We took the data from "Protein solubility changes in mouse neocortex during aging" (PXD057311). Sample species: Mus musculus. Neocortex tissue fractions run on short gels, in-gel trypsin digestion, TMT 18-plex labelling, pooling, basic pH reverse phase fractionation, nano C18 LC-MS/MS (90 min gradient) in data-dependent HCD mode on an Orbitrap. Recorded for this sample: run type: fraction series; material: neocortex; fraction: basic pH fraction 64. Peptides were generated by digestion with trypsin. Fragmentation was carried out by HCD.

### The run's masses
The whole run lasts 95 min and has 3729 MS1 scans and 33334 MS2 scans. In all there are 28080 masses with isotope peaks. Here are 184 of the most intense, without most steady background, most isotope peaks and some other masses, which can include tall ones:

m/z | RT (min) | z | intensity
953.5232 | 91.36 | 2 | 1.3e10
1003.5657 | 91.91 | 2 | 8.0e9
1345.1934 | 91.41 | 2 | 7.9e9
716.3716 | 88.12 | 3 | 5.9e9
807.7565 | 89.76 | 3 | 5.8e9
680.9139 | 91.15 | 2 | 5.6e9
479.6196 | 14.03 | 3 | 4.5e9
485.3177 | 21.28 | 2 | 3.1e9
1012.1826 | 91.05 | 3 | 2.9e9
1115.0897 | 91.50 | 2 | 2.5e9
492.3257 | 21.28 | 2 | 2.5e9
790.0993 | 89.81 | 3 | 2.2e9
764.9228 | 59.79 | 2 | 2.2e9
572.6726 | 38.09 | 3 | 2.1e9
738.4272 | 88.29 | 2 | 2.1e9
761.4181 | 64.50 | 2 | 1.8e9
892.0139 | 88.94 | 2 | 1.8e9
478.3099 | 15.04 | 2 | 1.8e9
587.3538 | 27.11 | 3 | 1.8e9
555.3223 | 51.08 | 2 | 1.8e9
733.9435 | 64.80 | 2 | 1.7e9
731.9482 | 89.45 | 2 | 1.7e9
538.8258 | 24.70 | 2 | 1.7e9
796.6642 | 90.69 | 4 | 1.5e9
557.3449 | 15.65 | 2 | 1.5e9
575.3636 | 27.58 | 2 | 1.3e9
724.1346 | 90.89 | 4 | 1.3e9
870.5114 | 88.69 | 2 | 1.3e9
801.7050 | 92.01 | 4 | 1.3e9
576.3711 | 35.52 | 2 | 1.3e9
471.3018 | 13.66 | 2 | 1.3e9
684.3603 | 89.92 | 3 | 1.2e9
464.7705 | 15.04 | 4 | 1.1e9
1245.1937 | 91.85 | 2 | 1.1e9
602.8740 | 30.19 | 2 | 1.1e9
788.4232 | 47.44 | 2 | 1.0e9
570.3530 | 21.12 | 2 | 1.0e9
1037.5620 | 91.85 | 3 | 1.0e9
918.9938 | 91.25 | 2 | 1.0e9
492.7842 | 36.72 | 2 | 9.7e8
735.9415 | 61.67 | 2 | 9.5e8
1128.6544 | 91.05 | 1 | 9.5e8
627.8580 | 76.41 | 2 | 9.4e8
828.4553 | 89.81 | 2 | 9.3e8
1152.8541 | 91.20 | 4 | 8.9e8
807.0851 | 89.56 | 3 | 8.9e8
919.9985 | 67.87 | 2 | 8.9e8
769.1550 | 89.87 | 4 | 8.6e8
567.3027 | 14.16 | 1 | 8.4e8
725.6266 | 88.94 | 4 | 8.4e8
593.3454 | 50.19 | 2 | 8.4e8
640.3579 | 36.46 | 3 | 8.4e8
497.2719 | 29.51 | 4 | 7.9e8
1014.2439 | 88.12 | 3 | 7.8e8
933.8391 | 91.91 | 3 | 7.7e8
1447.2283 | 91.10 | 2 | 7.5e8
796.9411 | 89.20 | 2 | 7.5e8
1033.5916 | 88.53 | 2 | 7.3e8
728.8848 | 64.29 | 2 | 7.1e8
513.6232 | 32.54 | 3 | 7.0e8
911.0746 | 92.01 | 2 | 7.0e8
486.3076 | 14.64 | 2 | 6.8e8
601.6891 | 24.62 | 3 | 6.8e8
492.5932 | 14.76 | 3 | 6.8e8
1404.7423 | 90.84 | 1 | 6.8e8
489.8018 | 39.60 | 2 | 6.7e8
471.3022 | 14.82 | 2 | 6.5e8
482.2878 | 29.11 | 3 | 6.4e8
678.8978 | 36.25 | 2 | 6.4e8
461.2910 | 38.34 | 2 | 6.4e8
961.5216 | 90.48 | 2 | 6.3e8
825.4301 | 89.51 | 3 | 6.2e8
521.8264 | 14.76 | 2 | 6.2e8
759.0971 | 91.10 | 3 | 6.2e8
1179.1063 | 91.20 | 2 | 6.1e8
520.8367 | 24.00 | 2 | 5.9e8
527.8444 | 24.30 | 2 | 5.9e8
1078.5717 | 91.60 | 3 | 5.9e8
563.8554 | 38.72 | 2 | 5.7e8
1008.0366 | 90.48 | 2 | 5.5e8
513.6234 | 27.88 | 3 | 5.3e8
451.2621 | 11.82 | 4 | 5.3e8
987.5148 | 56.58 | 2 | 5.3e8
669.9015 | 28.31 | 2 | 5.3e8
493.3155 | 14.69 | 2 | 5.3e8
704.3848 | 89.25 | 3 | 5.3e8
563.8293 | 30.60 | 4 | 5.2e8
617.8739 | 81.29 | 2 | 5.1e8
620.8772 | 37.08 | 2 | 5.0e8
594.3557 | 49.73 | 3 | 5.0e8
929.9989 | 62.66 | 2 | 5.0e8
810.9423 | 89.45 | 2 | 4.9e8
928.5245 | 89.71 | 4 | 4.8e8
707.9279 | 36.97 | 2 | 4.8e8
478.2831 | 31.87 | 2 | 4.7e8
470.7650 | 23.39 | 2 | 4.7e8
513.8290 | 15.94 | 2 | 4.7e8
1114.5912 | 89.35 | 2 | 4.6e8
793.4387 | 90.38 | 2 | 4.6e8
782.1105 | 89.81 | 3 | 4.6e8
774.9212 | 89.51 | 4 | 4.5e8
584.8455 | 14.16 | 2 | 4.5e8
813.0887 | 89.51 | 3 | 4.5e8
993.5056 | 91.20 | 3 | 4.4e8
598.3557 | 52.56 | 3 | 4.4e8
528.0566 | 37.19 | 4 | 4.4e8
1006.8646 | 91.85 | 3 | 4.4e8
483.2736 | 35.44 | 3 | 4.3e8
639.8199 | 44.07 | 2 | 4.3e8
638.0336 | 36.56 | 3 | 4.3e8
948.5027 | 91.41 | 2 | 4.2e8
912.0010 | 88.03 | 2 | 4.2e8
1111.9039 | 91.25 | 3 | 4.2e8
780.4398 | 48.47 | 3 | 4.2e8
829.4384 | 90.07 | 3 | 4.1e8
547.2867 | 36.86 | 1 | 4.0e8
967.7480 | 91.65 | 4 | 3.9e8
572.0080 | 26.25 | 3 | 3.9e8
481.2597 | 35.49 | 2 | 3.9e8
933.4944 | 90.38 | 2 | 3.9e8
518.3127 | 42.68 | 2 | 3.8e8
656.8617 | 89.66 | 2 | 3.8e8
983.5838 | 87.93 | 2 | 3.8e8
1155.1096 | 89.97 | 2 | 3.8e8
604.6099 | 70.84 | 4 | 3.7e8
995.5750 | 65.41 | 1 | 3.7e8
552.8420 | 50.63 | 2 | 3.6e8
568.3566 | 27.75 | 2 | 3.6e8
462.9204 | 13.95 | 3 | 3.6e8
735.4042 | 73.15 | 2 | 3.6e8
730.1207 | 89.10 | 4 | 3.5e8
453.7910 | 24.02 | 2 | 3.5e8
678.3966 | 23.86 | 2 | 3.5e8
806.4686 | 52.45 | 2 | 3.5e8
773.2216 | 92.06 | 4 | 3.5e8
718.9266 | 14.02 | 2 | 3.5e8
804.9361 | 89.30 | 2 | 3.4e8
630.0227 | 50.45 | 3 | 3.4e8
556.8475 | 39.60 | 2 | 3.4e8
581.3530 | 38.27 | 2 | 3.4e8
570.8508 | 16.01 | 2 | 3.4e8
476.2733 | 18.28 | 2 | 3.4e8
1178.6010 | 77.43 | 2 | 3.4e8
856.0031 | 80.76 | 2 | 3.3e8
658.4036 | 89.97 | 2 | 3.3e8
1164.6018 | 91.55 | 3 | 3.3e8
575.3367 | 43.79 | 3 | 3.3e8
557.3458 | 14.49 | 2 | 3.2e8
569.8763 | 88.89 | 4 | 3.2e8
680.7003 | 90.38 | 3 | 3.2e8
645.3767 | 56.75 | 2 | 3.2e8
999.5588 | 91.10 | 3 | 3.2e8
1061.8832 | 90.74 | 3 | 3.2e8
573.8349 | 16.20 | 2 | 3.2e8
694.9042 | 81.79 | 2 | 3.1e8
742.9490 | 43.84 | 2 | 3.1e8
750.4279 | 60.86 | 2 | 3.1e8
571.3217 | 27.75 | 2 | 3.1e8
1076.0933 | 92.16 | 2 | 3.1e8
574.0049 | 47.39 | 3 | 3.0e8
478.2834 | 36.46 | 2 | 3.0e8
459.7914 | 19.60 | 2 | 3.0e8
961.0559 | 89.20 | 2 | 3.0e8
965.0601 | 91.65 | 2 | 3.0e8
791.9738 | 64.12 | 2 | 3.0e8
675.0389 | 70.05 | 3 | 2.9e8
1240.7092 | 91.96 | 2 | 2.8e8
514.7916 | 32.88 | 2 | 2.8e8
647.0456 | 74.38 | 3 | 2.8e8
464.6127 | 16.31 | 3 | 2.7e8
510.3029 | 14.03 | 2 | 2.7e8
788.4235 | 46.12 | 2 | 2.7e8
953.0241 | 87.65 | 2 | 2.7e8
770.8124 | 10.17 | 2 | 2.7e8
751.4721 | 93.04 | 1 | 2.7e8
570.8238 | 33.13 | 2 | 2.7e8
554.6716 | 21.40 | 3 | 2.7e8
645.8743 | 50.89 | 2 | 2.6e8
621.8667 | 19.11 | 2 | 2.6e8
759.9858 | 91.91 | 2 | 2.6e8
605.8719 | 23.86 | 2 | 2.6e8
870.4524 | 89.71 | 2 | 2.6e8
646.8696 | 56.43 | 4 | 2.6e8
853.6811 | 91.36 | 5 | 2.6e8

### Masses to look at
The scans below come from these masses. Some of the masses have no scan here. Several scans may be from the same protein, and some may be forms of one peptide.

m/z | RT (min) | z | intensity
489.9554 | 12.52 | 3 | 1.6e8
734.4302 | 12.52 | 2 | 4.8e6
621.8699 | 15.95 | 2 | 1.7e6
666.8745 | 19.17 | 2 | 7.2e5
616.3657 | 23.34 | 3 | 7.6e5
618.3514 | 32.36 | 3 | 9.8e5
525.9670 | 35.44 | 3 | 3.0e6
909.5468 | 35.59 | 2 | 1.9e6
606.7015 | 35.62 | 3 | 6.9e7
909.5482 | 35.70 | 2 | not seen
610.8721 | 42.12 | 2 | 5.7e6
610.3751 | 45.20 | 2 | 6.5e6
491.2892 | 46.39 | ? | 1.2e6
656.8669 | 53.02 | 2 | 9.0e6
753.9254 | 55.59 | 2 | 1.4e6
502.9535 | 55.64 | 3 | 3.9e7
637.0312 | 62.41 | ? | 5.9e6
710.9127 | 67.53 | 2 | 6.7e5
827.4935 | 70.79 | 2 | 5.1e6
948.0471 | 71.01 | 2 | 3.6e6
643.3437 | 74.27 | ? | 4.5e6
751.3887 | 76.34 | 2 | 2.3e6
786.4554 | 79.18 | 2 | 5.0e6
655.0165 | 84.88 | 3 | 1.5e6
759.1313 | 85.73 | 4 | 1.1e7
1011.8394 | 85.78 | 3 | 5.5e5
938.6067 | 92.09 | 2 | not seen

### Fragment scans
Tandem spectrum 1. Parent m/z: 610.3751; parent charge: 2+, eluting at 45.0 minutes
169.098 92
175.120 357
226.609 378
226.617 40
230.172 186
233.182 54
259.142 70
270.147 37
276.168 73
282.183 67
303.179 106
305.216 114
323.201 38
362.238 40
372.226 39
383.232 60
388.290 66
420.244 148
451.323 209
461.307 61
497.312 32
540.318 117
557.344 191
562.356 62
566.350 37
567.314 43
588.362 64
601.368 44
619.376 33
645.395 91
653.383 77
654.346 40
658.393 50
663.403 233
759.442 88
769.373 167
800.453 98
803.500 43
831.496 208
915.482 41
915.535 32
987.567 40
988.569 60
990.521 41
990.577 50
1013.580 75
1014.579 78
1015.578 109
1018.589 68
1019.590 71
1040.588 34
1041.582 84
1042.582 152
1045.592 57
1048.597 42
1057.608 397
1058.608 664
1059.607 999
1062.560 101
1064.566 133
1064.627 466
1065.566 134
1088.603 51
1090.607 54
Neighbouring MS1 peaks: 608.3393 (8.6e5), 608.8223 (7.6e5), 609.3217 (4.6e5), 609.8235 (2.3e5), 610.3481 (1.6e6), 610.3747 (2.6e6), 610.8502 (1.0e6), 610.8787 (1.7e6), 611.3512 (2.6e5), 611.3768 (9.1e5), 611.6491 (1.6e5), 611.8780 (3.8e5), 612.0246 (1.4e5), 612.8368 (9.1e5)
What it could be:
1) (tmtpro)-GVTTPAITR [0.99]
Source protein: KH domain-containing, RNA-binding, signal transduction-associated protein 3 (Khdrbs3, Q9R226)
Matched peaks: [(175.12, "y(1)"), (663.40, "b(4)"), (831.50, "b(6)"), (557.34, "y(5)"), (540.32, "y(5)-NH3"), (305.22, "intact tag"), (645.40, "b(4)-H2O"), (759.44, "y(7)"), (276.17, "y(2)"), (259.14, "y(2)-NH3"), (282.18, "PAI internal"), (562.36, "b(3)"), (461.31, "b(2)"), (383.23, "TPAI internal"), (658.39, "y(6)"), (601.37, "prec-H2O 2+"), (803.50, "a(6)"), (362.24, "b(1)"), (372.23, "y(3)-NH3"), (270.15, "TPA internal")]

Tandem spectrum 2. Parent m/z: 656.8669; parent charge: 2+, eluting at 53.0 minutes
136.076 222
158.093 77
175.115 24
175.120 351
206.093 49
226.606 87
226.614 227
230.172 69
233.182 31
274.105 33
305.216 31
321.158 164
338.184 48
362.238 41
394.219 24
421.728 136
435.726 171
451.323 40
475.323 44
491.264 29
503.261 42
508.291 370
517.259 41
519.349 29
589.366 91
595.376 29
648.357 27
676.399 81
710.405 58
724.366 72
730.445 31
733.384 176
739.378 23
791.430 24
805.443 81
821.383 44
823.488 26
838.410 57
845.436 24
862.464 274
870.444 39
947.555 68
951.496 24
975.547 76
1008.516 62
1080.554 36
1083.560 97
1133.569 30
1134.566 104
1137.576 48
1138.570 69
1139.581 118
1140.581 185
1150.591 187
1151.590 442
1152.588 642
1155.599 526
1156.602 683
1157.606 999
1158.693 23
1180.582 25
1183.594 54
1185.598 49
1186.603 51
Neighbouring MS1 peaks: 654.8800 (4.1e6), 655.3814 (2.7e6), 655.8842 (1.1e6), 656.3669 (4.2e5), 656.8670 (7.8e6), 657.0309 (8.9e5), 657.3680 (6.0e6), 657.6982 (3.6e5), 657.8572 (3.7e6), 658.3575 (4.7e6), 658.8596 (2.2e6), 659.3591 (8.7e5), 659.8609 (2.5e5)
What it could be:
1) (tmtpro)-GLNSEGLYR [0.99]
Source protein: N-chimaerin (Chn1, Q91V57)
Matched peaks: [(508.29, "y(4)"), (175.12, "y(1)"), (862.46, "b(6)"), (136.08, "immonium Y"), (321.16, "y(2)-NH3"), (589.37, "b(3)"), (805.44, "b(5)"), (676.40, "b(4)"), (158.09, "y(1)-NH3"), (975.55, "b(7)"), (724.37, "y(6)"), (947.56, "a(7)"), (838.41, "y(7)"), (338.18, "y(2)"), (475.32, "b(2)"), (821.38, "y(7)-NH3"), (362.24, "b(1)"), (274.11, "SEG internal"), (305.22, "intact tag"), (491.26, "y(4)-NH3"), (648.36, "prec-NH3 2+"), (951.50, "y(8)"), (845.44, "b(6)-NH3")]

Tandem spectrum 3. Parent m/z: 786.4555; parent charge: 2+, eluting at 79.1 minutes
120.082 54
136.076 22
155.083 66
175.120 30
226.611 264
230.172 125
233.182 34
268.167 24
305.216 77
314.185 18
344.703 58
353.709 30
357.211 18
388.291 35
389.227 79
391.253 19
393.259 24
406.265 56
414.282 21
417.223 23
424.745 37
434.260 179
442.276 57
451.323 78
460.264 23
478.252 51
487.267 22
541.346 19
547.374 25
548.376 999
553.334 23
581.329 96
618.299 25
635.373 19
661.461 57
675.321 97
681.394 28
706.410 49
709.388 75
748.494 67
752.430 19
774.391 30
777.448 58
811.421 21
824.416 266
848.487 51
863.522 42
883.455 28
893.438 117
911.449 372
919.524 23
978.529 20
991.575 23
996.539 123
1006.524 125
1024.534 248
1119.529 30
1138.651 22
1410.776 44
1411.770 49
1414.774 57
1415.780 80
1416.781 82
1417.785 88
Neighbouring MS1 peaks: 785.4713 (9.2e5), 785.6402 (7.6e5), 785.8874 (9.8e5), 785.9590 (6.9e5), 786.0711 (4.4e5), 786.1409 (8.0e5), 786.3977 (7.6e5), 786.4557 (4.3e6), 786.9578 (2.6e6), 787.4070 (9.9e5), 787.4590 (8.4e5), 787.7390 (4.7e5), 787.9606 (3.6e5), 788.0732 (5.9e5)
What it could be:
1) (tmtpro)-EFQDSIPK(tmtpro) [0.99]
Source protein: Gamma-tubulin complex component 3 (Tubgcp3, P58854)
Matched peaks: [(548.38, "y(2)"), (911.45, "b(5)"), (824.42, "b(4)"), (1024.53, "b(6)"), (434.26, "b(1)"), (1006.52, "b(6)-H2O"), (996.54, "a(6)"), (893.44, "b(5)-H2O"), (581.33, "b(2)"), (451.32, "y(1)"), (305.22, "intact tag"), (709.39, "b(3)"), (748.49, "y(4)"), (777.45, "prec-H2O 2+"), (661.46, "y(3)"), (406.27, "a(1)"), (120.08, "immonium F"), (863.52, "y(5)"), (883.46, "a(5)"), (681.39, "a(3)"), (991.58, "y(6)"), (553.33, "a(2)"), (1138.65, "y(7)")]
Looks chimeric with: (tmtpro)-QTTAAAAATFSEQVGGGSGGAGR, 3+, precursor 786.07. Ions: y(1) 175.12, y(5) 417.22, y(8) 618.30, b(3) 635.37, y(9) 675.32, b(4) 706.41, y(10) 774.39, b(6) 848.49, b(7) 919.52

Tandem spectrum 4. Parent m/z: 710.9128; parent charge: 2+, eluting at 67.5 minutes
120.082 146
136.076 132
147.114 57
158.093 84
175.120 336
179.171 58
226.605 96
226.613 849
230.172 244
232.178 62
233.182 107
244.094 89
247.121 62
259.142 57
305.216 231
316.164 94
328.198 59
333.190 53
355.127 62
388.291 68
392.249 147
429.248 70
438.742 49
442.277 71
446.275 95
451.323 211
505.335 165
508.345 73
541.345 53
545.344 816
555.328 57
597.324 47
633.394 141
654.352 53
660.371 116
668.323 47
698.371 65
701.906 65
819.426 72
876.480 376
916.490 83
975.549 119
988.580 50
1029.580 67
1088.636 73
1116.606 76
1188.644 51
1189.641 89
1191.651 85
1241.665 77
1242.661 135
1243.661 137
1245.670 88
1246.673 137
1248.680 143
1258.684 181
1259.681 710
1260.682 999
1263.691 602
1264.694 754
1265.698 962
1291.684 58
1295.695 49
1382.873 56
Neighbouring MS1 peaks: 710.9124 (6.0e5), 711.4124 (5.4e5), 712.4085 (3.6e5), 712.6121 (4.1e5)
What it could be:
1) (tmtpro)-SIQQDVLGTR [0.99]
Source protein: PWWP domain-containing DNA repair factor 3A (Pwwp3a, Q6DID5)
Matched peaks: [(545.34, "y(5)"), (876.48, "b(5)"), (175.12, "y(1)"), (305.22, "intact tag"), (505.34, "b(2)"), (392.25, "b(1)"), (633.39, "b(3)"), (975.55, "b(6)"), (660.37, "y(6)"), (446.28, "y(4)"), (316.16, "y(3)-NH3"), (158.09, "y(1)-NH3"), (916.49, "y(8)"), (1088.64, "b(7)"), (429.25, "y(4)-NH3"), (1029.58, "y(9)"), (701.91, "prec-H2O 2+"), (259.14, "y(2)-NH3"), (333.19, "y(3)")]

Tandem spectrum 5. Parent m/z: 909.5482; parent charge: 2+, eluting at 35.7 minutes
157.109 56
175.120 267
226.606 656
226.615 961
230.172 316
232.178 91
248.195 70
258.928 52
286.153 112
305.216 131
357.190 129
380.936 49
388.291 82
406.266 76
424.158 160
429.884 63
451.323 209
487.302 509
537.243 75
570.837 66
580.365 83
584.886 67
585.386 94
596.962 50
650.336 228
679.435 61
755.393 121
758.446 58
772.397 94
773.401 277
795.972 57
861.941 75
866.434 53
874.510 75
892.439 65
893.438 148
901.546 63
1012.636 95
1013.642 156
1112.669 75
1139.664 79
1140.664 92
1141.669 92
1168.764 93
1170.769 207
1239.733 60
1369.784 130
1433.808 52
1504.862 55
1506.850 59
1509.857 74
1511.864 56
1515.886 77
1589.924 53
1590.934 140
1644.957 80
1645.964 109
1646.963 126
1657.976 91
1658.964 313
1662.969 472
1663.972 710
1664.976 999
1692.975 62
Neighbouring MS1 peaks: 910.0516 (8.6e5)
What it could be:
1) (tmtpro)-TEDGK(tmtpro)VEK(tmtpro) [0.90]
Source protein: Vacuolar protein sorting-associated protein 26A (Vps26a, P40336)
Matched peaks: [(650.34, "b(3)"), (451.32, "y(1)"), (305.22, "intact tag"), (585.39, "y(5) 2+ isotope"), (1168.76, "y(5)"), (1141.67, "b(5) 2nd isotope"), (1140.66, "b(5) isotope"), (580.37, "y(2)"), (1139.66, "b(5)"), (406.27, "b(1)"), (584.89, "y(5) 2+"), (679.44, "y(3)")]

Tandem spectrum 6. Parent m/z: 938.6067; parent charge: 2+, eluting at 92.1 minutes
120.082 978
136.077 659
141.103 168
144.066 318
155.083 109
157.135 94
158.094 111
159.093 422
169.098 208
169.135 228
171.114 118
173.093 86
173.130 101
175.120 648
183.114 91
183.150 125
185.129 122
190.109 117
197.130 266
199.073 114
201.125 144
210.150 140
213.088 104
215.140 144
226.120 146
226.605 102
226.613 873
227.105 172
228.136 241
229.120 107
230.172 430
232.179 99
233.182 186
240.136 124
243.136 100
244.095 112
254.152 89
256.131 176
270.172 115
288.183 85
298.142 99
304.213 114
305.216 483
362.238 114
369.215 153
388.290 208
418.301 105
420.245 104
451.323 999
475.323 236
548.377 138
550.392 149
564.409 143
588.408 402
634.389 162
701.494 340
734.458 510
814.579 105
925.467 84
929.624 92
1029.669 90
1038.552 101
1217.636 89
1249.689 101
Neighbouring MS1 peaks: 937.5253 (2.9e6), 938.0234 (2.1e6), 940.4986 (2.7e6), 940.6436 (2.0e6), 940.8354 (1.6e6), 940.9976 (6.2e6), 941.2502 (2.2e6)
What it could be:
1) (tmtpro)-GLLIINTLPWK(tmtpro) [0.99]
Source protein: Alpha-mannosidase 2C1 (Man2c1, Q91W89)
Matched peaks: [(451.32, "y(1)"), (734.46, "y(3)"), (305.22, "intact tag"), (159.09, "immonium W"), (588.41, "b(3)"), (701.49, "b(4)"), (475.32, "b(2)"), (362.24, "b(1)"), (814.58, "b(5)"), (1029.67, "b(7)")]

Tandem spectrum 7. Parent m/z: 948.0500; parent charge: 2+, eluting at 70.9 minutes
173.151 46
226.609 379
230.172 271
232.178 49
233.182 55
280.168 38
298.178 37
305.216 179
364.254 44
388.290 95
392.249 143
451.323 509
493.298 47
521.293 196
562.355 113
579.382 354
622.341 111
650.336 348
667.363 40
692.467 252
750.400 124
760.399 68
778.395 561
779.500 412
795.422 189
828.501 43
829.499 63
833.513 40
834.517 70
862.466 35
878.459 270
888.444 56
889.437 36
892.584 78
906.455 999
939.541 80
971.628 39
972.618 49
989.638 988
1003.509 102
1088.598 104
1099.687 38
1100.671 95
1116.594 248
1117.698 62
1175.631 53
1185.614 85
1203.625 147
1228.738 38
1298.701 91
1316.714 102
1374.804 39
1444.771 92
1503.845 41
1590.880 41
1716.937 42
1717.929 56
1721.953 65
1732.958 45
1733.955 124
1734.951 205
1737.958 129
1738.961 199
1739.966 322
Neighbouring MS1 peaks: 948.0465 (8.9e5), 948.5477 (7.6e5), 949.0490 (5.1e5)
What it could be:
1) (tmtpro)-SEEQQPLSLQK(tmtpro) [0.99]
Source protein: Kinase suppressor of Ras 2 (Ksr2, Q3UVC0)
Matched peaks: [(906.46, "b(5)"), (989.64, "y(6)"), (778.40, "b(4)"), (451.32, "y(1)"), (779.50, "y(4)"), (579.38, "y(2)"), (650.34, "b(3)"), (878.46, "a(5)"), (692.47, "y(3)"), (1116.59, "b(7)"), (521.29, "b(2)"), (305.22, "intact tag"), (1203.63, "b(8)"), (392.25, "b(1)"), (750.40, "a(4)"), (562.36, "y(2)-NH3"), (622.34, "a(3)"), (1088.60, "a(7)"), (1003.51, "b(6)"), (1316.71, "b(9)"), (1100.67, "y(7)-NH3"), (1444.77, "b(10)"), (1298.70, "b(9)-H2O"), (1185.61, "b(8)-H2O"), (939.54, "prec-NH3 2+"), (892.58, "y(5)"), (1117.70, "y(7)"), (888.44, "b(5)-H2O"), (1175.63, "a(8)"), (972.62, "y(6)-NH3"), (493.30, "a(2)"), (364.25, "a(1)"), (1503.85, "y(10)"), (1374.80, "y(9)"), (971.63, "y(6)-H2O"), (1099.69, "y(7)-H2O"), (280.17, "PLS-H2O internal"), (1228.74, "y(8)-NH3"), (298.18, "PLS internal"), (889.44, "b(5)-NH3")]

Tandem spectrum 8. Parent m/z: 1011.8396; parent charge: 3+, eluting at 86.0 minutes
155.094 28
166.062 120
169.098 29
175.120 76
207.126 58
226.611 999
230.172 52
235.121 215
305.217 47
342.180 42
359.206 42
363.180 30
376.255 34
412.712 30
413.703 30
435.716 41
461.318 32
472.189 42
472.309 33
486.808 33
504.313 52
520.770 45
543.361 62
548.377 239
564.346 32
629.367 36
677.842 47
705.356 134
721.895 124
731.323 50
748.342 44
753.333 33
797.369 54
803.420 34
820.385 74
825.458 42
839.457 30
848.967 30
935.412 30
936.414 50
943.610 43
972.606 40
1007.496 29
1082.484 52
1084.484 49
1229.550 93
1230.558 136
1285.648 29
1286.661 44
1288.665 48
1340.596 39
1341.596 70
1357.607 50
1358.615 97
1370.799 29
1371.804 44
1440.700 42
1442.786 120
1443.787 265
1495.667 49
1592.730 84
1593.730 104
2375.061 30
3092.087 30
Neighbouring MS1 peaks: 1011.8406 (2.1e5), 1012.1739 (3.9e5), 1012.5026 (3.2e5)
What it could be:
1) (tmtpro)-RVPVSQPGMADPHQFFDDTSSAPSR [0.90]
Source protein: Protein YIF1B (Yif1b, Q9CX30)
Matched peaks: [(1230.56, "y(11) isotope"), (705.36, "y(7)"), (721.90, "b(11) 2+"), (1442.79, "b(11)"), (1229.55, "y(11)"), (175.12, "y(1)"), (820.39, "y(8)"), (543.36, "b(2)-NH3"), (1082.48, "y(10)"), (1357.61, "y(12)"), (305.22, "intact tag"), (359.21, "y(3)"), (342.18, "y(3)-NH3"), (1340.60, "y(12)-NH3"), (461.32, "b(1)"), (935.41, "y(9)")]

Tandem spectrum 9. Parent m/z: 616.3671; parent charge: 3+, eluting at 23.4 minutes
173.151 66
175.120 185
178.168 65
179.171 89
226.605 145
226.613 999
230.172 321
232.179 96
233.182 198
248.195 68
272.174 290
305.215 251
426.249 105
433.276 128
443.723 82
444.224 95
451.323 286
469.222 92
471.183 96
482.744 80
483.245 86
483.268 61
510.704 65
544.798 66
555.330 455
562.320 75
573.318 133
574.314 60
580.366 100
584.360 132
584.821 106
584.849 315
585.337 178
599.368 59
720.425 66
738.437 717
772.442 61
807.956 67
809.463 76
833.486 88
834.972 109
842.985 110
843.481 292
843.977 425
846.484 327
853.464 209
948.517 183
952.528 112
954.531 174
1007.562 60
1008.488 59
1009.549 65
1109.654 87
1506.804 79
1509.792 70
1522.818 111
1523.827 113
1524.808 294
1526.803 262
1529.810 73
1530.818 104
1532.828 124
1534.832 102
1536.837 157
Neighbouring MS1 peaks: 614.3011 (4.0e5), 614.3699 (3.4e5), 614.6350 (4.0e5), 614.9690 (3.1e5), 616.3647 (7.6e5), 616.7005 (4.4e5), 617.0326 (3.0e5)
What it could be:
1) (tmtpro)-QEK(tmtpro)DGTEK(tmtpro) [0.99]
Source protein: High mobility group protein HMG-I/HMG-Y (Hmga1, P17095)
Matched peaks: [(738.44, "y(4)"), (555.33, "b(4) 2+"), (451.32, "y(1)"), (305.22, "intact tag"), (853.46, "y(5)"), (433.28, "b(1)"), (580.37, "y(2)"), (1109.65, "b(4)"), (562.32, "b(2)"), (720.43, "y(4)-H2O")]

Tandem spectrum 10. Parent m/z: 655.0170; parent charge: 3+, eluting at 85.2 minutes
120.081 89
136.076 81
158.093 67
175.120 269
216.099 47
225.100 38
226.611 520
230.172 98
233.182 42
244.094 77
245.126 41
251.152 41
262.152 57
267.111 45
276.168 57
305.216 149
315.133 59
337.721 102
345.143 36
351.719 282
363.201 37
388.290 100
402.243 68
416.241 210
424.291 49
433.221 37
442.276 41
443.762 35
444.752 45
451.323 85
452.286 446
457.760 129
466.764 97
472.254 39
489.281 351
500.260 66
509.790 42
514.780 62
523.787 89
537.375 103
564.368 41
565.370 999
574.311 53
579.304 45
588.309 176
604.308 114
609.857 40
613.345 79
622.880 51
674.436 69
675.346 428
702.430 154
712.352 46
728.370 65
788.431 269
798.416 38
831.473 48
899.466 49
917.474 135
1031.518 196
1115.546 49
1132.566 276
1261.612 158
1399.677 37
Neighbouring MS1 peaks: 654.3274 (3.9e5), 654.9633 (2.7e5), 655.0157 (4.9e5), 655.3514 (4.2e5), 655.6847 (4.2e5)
What it could be:
1) (tmtpro)-FLHETNEIADQVSR [0.99]
Source protein: Intraflagellar transport protein 172 homolog (Ift172, Q6VH22)
Matched peaks: [(565.37, "b(2)"), (452.29, "b(1)"), (675.35, "y(6)"), (489.28, "y(4)"), (351.72, "b(3) 2+"), (1132.57, "y(10)"), (175.12, "y(1)"), (788.43, "y(7)"), (416.24, "b(4) 2+"), (1031.52, "y(9)"), (588.31, "b(7) 2+"), (1261.61, "y(11)"), (702.43, "b(3)"), (305.22, "intact tag"), (917.47, "y(8)"), (457.76, "b(5)-H2O 2+"), (604.31, "y(5)"), (537.38, "a(2)"), (466.76, "b(5) 2+"), (120.08, "immonium F"), (523.79, "b(6) 2+"), (244.09, "NE internal"), (674.44, "a(3)"), (158.09, "y(1)-NH3"), (514.78, "b(6)-H2O 2+"), (315.13, "ADQ internal"), (262.15, "y(2)"), (424.29, "a(1)"), (899.47, "y(8)-H2O"), (1115.55, "y(10)-NH3"), (831.47, "b(4)"), (216.10, "TN internal"), (267.11, "HE internal"), (579.30, "b(7)-H2O 2+"), (251.15, "LH internal"), (245.13, "y(2)-NH3"), (472.25, "y(4)-NH3"), (345.14, "ETN internal")]

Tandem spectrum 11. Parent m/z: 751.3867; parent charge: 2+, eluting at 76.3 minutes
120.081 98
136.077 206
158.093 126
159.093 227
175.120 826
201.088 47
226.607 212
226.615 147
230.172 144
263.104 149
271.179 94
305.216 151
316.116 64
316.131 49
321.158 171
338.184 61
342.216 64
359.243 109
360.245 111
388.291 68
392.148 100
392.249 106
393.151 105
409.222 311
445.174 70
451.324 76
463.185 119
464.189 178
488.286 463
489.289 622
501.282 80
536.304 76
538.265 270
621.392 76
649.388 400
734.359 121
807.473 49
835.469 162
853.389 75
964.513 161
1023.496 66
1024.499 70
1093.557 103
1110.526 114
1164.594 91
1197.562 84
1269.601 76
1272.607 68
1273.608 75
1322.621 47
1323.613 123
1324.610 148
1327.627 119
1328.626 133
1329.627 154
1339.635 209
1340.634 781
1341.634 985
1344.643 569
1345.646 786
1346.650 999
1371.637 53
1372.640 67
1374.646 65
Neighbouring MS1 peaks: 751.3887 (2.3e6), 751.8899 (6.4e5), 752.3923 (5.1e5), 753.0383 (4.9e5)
What it could be:
1) (tmtpro)-SSGLWEEAYR [0.99]
Source protein: Intraflagellar transport protein 172 homolog (Ift172, Q6VH22)
Matched peaks: [(175.12, "y(1)"), (649.39, "b(4)"), (409.22, "y(3)"), (538.27, "y(4)"), (159.09, "immonium W"), (136.08, "immonium Y"), (321.16, "y(2)-NH3"), (835.47, "b(5)"), (964.51, "b(6)"), (305.22, "intact tag"), (158.09, "y(1)-NH3"), (1110.53, "y(9)"), (392.25, "b(1)"), (1093.56, "b(7)"), (1164.59, "b(8)"), (536.30, "b(3)"), (621.39, "a(4)"), (853.39, "y(6)"), (1024.50, "y(8) isotope"), (445.17, "WEE internal"), (1023.50, "y(8)"), (338.18, "y(2)"), (807.47, "a(5)")]

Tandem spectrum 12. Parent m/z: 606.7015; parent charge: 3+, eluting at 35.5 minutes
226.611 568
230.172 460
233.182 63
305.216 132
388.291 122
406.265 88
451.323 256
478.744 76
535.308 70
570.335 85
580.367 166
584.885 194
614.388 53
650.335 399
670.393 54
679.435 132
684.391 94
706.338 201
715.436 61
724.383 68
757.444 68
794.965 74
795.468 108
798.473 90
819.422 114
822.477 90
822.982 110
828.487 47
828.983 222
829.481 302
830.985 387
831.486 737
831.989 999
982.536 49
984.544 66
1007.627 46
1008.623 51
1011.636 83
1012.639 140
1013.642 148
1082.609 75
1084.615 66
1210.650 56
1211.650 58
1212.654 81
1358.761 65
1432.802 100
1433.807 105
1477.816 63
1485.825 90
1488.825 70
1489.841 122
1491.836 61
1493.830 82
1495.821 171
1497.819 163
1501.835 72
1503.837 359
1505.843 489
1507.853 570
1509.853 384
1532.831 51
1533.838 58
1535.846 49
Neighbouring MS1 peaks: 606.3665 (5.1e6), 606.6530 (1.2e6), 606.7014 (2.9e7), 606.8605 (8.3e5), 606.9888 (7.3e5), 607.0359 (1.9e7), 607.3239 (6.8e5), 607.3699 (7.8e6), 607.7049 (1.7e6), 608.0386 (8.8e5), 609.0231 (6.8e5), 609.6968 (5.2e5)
The same neutral mass as scan 5, in a different charge state and at about the same time. The peaks in common include scan 5's b(1), b(3), y(1), y(2), y(3) and y(5) 2+.
What it could be:
1) (tmtpro)-TEDGK(tmtpro)VEK(tmtpro) [0.90]
Source protein: Vacuolar protein sorting-associated protein 26A (Vps26a, P40336)
Matched peaks: [(650.34, "b(3)"), (451.32, "y(1)"), (584.89, "y(5) 2+"), (580.37, "y(2)"), (305.22, "intact tag"), (679.44, "y(3)"), (684.39, "b(7) 2+"), (406.27, "b(1)"), (570.34, "b(5) 2+"), (535.31, "b(2)")]

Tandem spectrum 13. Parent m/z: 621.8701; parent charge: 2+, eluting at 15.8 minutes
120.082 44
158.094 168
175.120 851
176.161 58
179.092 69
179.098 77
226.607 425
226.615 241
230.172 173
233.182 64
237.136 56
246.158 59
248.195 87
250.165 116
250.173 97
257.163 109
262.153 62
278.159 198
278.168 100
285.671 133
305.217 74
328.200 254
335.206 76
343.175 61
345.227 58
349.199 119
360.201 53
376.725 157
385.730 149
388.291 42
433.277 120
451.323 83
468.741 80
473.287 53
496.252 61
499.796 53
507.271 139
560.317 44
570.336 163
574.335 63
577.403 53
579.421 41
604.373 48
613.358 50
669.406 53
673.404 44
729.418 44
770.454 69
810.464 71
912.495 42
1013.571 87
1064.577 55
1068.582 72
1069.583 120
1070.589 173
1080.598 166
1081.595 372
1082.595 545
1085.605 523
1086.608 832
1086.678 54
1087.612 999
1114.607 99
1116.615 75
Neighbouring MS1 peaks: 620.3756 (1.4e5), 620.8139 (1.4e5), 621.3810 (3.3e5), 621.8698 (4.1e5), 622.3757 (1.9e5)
What it could be:
1) (tmtpro)-GAHVTINAR [0.99]
Source protein: Drebrin-like protein (Dbnl, Q62418)
Matched peaks: [(175.12, "y(1)"), (328.20, "y(6)-H2O 2+"), (158.09, "y(1)-NH3"), (570.34, "b(3)"), (376.73, "b(5)-H2O 2+"), (385.73, "b(5) 2+"), (433.28, "b(2)"), (335.21, "b(4) 2+"), (305.22, "intact tag"), (810.46, "y(7)"), (770.45, "b(5)"), (574.34, "y(5)"), (343.18, "y(3)-NH3"), (246.16, "y(2)"), (473.29, "y(4)"), (360.20, "y(3)"), (669.41, "b(4)"), (613.36, "prec-NH3 2+"), (673.40, "y(6)")]

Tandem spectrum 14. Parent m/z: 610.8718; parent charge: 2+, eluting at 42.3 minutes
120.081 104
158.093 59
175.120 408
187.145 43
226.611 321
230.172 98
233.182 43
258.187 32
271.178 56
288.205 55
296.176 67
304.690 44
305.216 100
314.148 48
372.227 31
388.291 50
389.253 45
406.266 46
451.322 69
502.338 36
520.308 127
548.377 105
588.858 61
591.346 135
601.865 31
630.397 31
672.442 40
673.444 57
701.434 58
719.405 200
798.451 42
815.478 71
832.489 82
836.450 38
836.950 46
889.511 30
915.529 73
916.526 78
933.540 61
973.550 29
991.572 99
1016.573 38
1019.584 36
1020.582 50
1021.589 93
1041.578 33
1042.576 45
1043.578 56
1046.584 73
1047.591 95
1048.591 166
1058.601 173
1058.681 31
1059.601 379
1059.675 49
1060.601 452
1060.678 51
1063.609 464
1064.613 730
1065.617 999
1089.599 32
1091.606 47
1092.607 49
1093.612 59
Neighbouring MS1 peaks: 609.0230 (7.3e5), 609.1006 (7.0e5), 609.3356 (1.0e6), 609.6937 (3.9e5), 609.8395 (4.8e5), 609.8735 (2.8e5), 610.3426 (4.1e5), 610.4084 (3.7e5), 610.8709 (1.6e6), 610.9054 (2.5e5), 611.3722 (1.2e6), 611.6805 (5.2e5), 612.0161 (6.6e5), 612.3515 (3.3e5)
What it could be:
1) (tmtpro)-TNAQLTIR [0.99]
Source protein: UV radiation resistance-associated protein (Uvrag, Q8K245)
Matched peaks: [(175.12, "y(1)"), (719.41, "b(4)"), (591.35, "b(3)"), (520.31, "b(2)"), (305.22, "intact tag"), (832.49, "b(5)"), (916.53, "b(6)-H2O isotope"), (915.53, "b(6)-H2O"), (815.48, "y(7)"), (933.54, "b(6)"), (158.09, "y(1)-NH3"), (701.43, "y(6)"), (271.18, "y(2)-NH3"), (288.21, "y(2)"), (314.15, "NAQ internal"), (406.27, "b(1)"), (389.25, "y(3)"), (798.45, "y(7)-NH3"), (502.34, "y(4)"), (372.23, "y(3)-NH3"), (601.87, "prec-H2O 2+"), (630.40, "y(5)")]

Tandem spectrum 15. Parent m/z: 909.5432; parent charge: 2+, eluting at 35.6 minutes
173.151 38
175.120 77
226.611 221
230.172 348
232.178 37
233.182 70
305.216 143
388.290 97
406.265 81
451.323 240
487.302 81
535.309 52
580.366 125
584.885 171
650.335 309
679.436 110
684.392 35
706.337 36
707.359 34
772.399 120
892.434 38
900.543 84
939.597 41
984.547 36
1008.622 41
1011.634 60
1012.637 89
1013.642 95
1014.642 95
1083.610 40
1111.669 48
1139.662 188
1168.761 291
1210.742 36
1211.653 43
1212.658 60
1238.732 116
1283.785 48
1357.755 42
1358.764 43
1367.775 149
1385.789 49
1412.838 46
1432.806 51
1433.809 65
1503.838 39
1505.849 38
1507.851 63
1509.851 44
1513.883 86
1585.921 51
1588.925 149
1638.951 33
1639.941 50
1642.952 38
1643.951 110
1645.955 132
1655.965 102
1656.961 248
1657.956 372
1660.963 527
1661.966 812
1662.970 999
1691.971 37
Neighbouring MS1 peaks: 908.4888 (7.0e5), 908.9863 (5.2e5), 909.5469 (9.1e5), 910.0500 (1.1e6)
The same precursor as scan 5 and at about the same time. Shared peaks include that scan's b(1), b(3), b(5), y(1), y(2), y(3), y(5) and y(5) 2+.
What it could be:
1) (tmtpro)-TEDGK(tmtpro)VEK(tmtpro) [0.90]
Source protein: Vacuolar protein sorting-associated protein 26A (Vps26a, P40336)
Matched peaks: [(650.34, "b(3)"), (1168.76, "y(5)"), (451.32, "y(1)"), (1139.66, "b(5)"), (584.89, "y(5) 2+"), (1367.78, "b(7)"), (305.22, "intact tag"), (580.37, "y(2)"), (1238.73, "b(6)"), (679.44, "y(3)"), (900.54, "prec-H2O 2+"), (406.27, "b(1)"), (535.31, "b(2)"), (1283.79, "y(6)"), (1111.67, "a(5)"), (1412.84, "y(7)"), (1210.74, "a(6)"), (684.39, "b(7) 2+"), (707.36, "b(4)")]

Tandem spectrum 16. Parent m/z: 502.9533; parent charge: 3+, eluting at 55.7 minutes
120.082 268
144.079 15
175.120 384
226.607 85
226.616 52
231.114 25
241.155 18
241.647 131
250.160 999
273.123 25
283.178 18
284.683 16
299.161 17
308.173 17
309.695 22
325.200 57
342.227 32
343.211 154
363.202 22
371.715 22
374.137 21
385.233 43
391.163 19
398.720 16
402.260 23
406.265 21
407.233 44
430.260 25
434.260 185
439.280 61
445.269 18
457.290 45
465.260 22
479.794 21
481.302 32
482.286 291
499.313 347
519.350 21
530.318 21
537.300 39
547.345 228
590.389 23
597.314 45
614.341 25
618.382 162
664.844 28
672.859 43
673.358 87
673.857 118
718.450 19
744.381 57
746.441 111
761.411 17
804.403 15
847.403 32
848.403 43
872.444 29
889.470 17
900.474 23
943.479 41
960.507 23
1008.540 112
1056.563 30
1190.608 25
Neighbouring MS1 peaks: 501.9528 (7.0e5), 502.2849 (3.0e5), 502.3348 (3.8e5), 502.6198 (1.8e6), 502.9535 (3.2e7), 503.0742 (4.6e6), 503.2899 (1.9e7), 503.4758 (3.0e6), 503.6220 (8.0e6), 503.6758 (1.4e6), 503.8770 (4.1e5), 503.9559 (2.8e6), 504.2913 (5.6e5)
What it could be:
1) (tmtpro)-ELAQFDPARR [0.99]
Source protein: Immunoglobulin-like domain-containing receptor 2 (Ildr2, B5TVM2)
Matched peaks: [(250.16, "y(4) 2+"), (175.12, "y(1)"), (499.31, "y(4)"), (482.29, "y(4)-NH3"), (120.08, "immonium F"), (547.35, "b(2)"), (434.26, "b(1)"), (618.38, "b(3)"), (241.65, "y(4)-NH3 2+"), (1008.54, "b(6)"), (746.44, "b(4)"), (744.38, "y(6)-NH3"), (325.20, "PAR internal"), (597.31, "y(5)-NH3"), (385.23, "y(3)-NH3"), (943.48, "y(8)-NH3"), (537.30, "y(9) 2+"), (481.30, "y(4)-H2O"), (1056.56, "y(9)-NH3"), (872.44, "y(7)-NH3"), (614.34, "y(5)"), (590.39, "a(3)"), (402.26, "y(3)"), (960.51, "y(8)"), (519.35, "a(2)"), (406.27, "a(1)"), (391.16, "QFD internal"), (718.45, "a(4)"), (761.41, "y(6)"), (889.47, "y(7)"), (299.16, "y(5)-NH3 2+")]

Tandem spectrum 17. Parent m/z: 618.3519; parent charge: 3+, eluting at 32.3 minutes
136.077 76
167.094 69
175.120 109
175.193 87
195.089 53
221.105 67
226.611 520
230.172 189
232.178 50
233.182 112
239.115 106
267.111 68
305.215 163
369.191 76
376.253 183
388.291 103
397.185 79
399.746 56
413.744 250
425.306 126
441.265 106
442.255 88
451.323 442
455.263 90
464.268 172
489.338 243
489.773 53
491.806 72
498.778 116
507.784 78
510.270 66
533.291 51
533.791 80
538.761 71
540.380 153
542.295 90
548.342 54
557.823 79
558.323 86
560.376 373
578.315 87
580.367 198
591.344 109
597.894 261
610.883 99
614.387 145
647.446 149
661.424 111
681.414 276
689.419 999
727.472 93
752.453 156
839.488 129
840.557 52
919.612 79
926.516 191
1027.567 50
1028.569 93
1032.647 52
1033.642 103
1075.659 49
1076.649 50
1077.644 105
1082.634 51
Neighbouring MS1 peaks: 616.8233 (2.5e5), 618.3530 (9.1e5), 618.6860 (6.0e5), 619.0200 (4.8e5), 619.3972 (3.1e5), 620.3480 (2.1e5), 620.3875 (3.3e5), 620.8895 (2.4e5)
What it could be:
1) (tmtpro)-ALAEHTSSATEK(tmtpro) [0.99]
Source protein: Methionine synthase reductase (Mtrr, Q8C1A3)
Matched peaks: [(689.42, "b(4)"), (451.32, "y(1)"), (560.38, "b(3)"), (681.41, "y(3)"), (413.74, "b(5) 2+"), (489.34, "b(2)"), (580.37, "y(2)"), (926.52, "y(6)"), (376.25, "b(1)"), (464.27, "b(6) 2+"), (305.22, "intact tag"), (752.45, "y(4)"), (839.49, "y(5)"), (498.78, "b(7)-H2O 2+"), (661.42, "a(4)"), (239.12, "HT internal"), (455.26, "b(6)-H2O 2+"), (542.30, "b(8)-H2O 2+"), (507.78, "b(7) 2+"), (267.11, "EH internal"), (221.11, "HT-H2O internal"), (1027.57, "y(7)")]

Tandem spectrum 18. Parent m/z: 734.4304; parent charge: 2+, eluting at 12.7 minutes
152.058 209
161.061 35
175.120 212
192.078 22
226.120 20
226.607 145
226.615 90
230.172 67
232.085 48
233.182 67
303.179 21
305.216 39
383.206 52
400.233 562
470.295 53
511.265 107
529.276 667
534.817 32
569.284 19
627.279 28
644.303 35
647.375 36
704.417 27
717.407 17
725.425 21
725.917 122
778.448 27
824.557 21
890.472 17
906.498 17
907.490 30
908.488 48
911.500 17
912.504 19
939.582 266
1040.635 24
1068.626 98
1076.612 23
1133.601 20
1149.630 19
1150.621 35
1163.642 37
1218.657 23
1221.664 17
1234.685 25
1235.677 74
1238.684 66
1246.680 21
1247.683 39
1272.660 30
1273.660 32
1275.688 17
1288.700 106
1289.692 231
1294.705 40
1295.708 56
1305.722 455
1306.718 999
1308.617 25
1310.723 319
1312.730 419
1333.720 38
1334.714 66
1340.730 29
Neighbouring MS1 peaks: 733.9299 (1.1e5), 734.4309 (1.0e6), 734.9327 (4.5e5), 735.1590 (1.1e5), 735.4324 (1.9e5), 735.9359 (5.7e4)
What it could be:
1) (tmtpro)-SK(tmtpro)DEPQR [0.99]
Source protein: CD9 antigen (Cd9, P40240)
Matched peaks: [(529.28, "y(4)"), (400.23, "y(3)"), (939.58, "b(3)"), (175.12, "y(1)"), (725.92, "prec-NH3 2+"), (511.27, "y(4)-H2O"), (1068.63, "b(4)"), (383.21, "y(3)-NH3"), (305.22, "intact tag"), (647.38, "b(6) 2+"), (644.30, "y(5)"), (534.82, "b(4) 2+"), (627.28, "y(5)-NH3"), (1040.64, "a(4)"), (1076.61, "y(6)"), (303.18, "y(2)"), (725.43, "prec-H2O 2+"), (824.56, "b(2)")]

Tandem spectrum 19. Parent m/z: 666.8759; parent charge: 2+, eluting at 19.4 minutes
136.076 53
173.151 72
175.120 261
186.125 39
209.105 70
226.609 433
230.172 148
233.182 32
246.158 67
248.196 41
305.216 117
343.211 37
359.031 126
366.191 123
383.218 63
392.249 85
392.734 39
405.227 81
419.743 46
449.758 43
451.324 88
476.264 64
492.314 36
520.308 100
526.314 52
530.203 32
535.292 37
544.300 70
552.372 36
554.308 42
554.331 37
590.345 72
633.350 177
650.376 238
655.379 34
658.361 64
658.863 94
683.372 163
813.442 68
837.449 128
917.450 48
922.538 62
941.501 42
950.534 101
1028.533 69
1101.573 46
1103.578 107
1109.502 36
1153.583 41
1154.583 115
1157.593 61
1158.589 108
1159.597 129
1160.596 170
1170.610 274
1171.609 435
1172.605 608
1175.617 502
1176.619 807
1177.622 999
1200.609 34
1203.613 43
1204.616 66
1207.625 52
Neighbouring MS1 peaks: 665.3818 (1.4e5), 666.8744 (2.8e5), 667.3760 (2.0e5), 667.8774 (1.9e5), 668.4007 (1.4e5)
What it could be:
1) (tmtpro)-SQYPGLHAR [0.99]
Source protein: Alpha-mannosidase 2C1 (Man2c1, Q91W89)
Matched peaks: [(175.12, "y(1)"), (650.38, "y(6)"), (633.35, "y(6)-NH3"), (683.37, "b(3)"), (837.45, "b(5)"), (366.19, "y(3)-NH3"), (305.22, "intact tag"), (950.53, "b(6)"), (520.31, "b(2)"), (658.86, "prec-NH3 2+ isotope"), (392.25, "b(1)"), (405.23, "PGLH internal"), (544.30, "b(7) 2+"), (813.44, "y(7)"), (246.16, "y(2)"), (476.26, "PGLHA internal"), (658.36, "prec-NH3 2+"), (383.22, "y(3)"), (922.54, "a(6)"), (136.08, "immonium Y"), (941.50, "y(8)"), (535.29, "b(7)-H2O 2+"), (492.31, "a(2)"), (655.38, "a(3)")]

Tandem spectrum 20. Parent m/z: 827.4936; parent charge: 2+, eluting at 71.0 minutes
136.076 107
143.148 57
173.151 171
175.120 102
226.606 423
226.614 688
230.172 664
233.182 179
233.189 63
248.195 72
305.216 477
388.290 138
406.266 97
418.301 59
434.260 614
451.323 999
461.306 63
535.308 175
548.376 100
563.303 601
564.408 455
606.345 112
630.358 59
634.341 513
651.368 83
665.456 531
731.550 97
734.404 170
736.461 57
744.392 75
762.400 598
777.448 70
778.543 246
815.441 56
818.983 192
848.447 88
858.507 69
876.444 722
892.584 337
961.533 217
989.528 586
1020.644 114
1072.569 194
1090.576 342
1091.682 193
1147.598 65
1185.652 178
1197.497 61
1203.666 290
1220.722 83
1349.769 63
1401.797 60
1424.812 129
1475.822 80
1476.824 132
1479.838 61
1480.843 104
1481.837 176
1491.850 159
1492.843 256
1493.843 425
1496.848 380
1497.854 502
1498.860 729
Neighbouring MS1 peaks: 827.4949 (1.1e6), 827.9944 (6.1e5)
What it could be:
1) (tmtpro)-EEAQNLTLK(tmtpro) [0.99]
Source protein: Isoform 2 of CLIP-associating protein 2 (Clasp2, Q8BRT1-5) (or a close relative)
Matched peaks: [(451.32, "y(1)"), (876.44, "b(5)"), (434.26, "b(1)"), (563.30, "b(2)"), (762.40, "b(4)"), (989.53, "b(6)"), (665.46, "y(3)"), (634.34, "b(3)"), (305.22, "intact tag"), (564.41, "y(2)"), (1090.58, "b(7)"), (892.58, "y(5)"), (1203.67, "b(8)"), (778.54, "y(4)"), (961.53, "a(6)"), (1072.57, "b(7)-H2O"), (1091.68, "y(7)"), (818.98, "prec-NH3 2+"), (1185.65, "b(8)-H2O"), (535.31, "a(2)"), (734.40, "a(4)"), (1020.64, "y(6)"), (606.35, "a(3)"), (406.27, "a(1)"), (848.45, "a(5)"), (1220.72, "y(8)"), (744.39, "b(4)-H2O")]

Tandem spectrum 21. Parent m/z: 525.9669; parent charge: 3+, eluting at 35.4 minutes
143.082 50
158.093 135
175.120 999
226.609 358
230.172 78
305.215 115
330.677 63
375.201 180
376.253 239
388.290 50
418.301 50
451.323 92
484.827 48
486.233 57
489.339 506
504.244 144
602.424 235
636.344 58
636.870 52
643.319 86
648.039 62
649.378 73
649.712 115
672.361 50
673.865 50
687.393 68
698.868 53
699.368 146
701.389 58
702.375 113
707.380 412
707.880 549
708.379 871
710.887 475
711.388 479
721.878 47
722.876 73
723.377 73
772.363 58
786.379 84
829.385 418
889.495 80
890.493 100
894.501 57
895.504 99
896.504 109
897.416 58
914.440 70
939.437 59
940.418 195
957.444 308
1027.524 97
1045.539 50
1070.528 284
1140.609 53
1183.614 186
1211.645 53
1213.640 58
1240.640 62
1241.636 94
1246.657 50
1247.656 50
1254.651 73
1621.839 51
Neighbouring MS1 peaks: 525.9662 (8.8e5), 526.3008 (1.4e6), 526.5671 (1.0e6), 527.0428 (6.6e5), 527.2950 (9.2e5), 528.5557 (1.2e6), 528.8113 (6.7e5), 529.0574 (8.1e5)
What it could be:
1) (tmtpro)-ALLQGEREAER [0.99]
Source protein: Pleckstrin homology-like domain family B member 1 (Phldb1, Q6PDH0)
Matched peaks: [(175.12, "y(1)"), (489.34, "b(2)"), (829.39, "y(7)-NH3"), (957.44, "y(8)-NH3"), (1070.53, "y(9)-NH3"), (376.25, "b(1)"), (602.42, "b(3)"), (1183.61, "y(10)-NH3"), (375.20, "y(3)"), (504.24, "y(4)"), (158.09, "y(1)-NH3"), (305.22, "intact tag"), (643.32, "y(5)-NH3"), (330.68, "y(5) 2+"), (701.39, "b(10) 2+"), (772.36, "y(6)-NH3"), (486.23, "y(4)-H2O"), (636.87, "b(9) 2+")]

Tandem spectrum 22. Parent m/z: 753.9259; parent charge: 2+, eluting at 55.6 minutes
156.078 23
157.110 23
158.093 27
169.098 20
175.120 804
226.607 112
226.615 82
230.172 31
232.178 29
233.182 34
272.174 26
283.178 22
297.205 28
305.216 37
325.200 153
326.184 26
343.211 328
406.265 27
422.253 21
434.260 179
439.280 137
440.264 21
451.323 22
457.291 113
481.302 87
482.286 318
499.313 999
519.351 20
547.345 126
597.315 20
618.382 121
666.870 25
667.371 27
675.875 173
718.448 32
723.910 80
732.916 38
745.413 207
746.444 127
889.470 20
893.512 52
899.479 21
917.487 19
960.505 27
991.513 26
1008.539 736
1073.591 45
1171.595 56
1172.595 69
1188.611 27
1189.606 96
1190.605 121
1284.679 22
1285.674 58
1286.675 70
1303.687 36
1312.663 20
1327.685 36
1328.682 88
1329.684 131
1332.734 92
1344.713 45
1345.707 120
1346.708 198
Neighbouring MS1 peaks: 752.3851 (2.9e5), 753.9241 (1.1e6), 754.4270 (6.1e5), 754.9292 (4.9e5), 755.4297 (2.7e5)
Same neutral mass as scan 16, in a different charge state and at about the same time. Recurring here: that scan's b(2), b(3), b(4), b(6), y(1), y(4), y(7) and y(8).
What it could be:
1) (tmtpro)-ELAQFDPARR [0.99]
Source protein: Immunoglobulin-like domain-containing receptor 2 (Ildr2, B5TVM2)
Matched peaks: [(499.31, "y(4)"), (175.12, "y(1)"), (1008.54, "b(6)"), (482.29, "y(4)-NH3"), (745.41, "prec-NH3 2+"), (434.26, "b(1)"), (325.20, "PAR internal"), (746.44, "b(4)"), (547.35, "b(2)"), (618.38, "b(3)"), (1332.73, "b(9)"), (481.30, "y(4)-H2O"), (893.51, "b(5)"), (1073.59, "y(9)"), (305.22, "intact tag"), (718.45, "a(4)"), (158.09, "y(1)-NH3"), (406.27, "a(1)"), (667.37, "b(9) 2+ isotope"), (960.51, "y(8)"), (991.51, "b(6)-NH3"), (666.87, "b(9) 2+"), (157.11, "y(1)-H2O"), (889.47, "y(7)"), (519.35, "a(2)"), (597.32, "y(5)-NH3"), (169.10, "PA internal")]

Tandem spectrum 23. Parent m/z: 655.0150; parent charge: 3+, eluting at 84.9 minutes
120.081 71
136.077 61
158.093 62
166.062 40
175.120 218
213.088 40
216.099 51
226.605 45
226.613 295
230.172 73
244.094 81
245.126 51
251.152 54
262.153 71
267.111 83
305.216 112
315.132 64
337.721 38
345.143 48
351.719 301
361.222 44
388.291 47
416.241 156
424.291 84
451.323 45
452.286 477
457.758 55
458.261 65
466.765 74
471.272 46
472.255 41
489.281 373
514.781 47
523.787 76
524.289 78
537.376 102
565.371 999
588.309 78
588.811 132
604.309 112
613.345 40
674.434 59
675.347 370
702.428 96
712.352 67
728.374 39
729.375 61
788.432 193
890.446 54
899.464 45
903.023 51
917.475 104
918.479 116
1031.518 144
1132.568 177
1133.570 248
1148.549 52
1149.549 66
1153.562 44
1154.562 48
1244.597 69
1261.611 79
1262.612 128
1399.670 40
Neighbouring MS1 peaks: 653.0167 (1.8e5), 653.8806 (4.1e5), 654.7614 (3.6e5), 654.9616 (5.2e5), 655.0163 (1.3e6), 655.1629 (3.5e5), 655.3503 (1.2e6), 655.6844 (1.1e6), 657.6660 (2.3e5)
The same precursor as scan 10 and at about the same time. Shared peaks include scan 10's y(4), y(5), y(6), y(7), y(8), y(9), y(10) and y(11).
What it could be:
1) (tmtpro)-FLHETNEIADQVSR [0.99]
Source protein: Intraflagellar transport protein 172 homolog (Ift172, Q6VH22)
Matched peaks: [(565.37, "b(2)"), (452.29, "b(1)"), (489.28, "y(4)"), (675.35, "y(6)"), (351.72, "b(3) 2+"), (1133.57, "y(10) isotope"), (175.12, "y(1)"), (788.43, "y(7)"), (1132.57, "y(10)"), (416.24, "b(4) 2+"), (1031.52, "y(9)"), (918.48, "y(8) isotope"), (305.22, "intact tag"), (604.31, "y(5)"), (917.48, "y(8)"), (537.38, "a(2)"), (702.43, "b(3)"), (424.29, "a(1)"), (267.11, "HE internal"), (244.09, "NE internal"), (1261.61, "y(11)"), (588.31, "b(7) 2+"), (524.29, "b(6) 2+ isotope"), (523.79, "b(6) 2+"), (466.77, "b(5) 2+"), (262.15, "y(2)"), (120.08, "immonium F"), (315.13, "ADQ internal"), (158.09, "y(1)-NH3"), (729.38, "b(10)-NH3 2+"), (674.43, "a(3)"), (457.76, "b(5)-H2O 2+"), (251.15, "LH internal"), (245.13, "y(2)-NH3"), (216.10, "TN internal"), (345.14, "ETN internal"), (514.78, "b(6)-H2O 2+"), (471.27, "y(4)-H2O"), (899.46, "y(8)-H2O"), (361.22, "y(3)"), (472.26, "y(4)-NH3")]

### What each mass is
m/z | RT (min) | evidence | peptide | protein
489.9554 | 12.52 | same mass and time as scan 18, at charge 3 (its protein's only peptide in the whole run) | (tmtpro)-SK(tmtpro)DEPQR | Cd9 (rests on one peptide)
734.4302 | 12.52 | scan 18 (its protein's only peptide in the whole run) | (tmtpro)-SK(tmtpro)DEPQR | Cd9 (rests on one peptide)
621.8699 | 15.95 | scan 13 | (tmtpro)-GAHVTINAR | Dbnl
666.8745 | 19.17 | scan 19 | (tmtpro)-SQYPGLHAR | Man2c1
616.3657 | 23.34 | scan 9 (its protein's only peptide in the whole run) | (tmtpro)-QEK(tmtpro)DGTEK(tmtpro) | Hmga1 (rests on one peptide)
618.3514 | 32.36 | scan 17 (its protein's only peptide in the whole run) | (tmtpro)-ALAEHTSSATEK(tmtpro) | Mtrr (rests on one peptide)
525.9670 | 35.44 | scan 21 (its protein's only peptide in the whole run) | (tmtpro)-ALLQGEREAER | Phldb1 (rests on one peptide)
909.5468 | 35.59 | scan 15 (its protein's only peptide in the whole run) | (tmtpro)-TEDGK(tmtpro)VEK(tmtpro) | Vps26a (rests on one peptide)
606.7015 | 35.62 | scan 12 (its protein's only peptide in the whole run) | (tmtpro)-TEDGK(tmtpro)VEK(tmtpro) | Vps26a (rests on one peptide)
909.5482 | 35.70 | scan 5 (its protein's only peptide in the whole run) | (tmtpro)-TEDGK(tmtpro)VEK(tmtpro) | Vps26a (rests on one peptide)
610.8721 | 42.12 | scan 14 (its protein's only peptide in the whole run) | (tmtpro)-TNAQLTIR | Uvrag (rests on one peptide)
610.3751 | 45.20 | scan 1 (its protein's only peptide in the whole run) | (tmtpro)-GVTTPAITR | Khdrbs3 (rests on one peptide)
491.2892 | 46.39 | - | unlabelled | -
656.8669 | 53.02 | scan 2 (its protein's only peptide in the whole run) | (tmtpro)-GLNSEGLYR | Chn1 (rests on one peptide)
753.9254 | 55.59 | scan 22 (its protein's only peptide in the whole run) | (tmtpro)-ELAQFDPARR | Ildr2 (rests on one peptide)
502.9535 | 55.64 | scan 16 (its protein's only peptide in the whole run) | (tmtpro)-ELAQFDPARR | Ildr2 (rests on one peptide)
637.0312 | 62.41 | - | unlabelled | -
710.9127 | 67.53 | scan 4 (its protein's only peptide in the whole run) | (tmtpro)-SIQQDVLGTR | Pwwp3a (rests on one peptide)
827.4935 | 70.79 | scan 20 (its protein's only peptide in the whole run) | (tmtpro)-EEAQNLTLK(tmtpro) | Clasp2 (or a close relative) (rests on one peptide)
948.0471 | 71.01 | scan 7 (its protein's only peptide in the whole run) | (tmtpro)-SEEQQPLSLQK(tmtpro) | Ksr2 (rests on one peptide)
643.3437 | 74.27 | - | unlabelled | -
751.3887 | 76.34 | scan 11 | (tmtpro)-SSGLWEEAYR | Ift172
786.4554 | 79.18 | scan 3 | (tmtpro)-EFQDSIPK(tmtpro) | Tubgcp3
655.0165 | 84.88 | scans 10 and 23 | (tmtpro)-FLHETNEIADQVSR | Ift172
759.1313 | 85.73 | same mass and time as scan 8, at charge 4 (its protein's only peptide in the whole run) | (tmtpro)-RVPVSQPGMADPHQFFDDTSSAPSR | Yif1b (rests on one peptide)
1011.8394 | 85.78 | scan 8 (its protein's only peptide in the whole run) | (tmtpro)-RVPVSQPGMADPHQFFDDTSSAPSR | Yif1b (rests on one peptide)
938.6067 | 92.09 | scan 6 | (tmtpro)-GLLIINTLPWK(tmtpro) | Man2c1

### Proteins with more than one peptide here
- Scans 6 and 19: 2 peptides of Alpha-mannosidase 2C1 (Man2c1, Q91W89). These scans cover residues 307-315 and 622-632 of its 1039 residues.
- Scans 10, 11 and 23: 2 peptides of Intraflagellar transport protein 172 homolog (Ift172, Q6VH22). These scans cover residues 659-672 and 1067-1076 of its 1749 residues.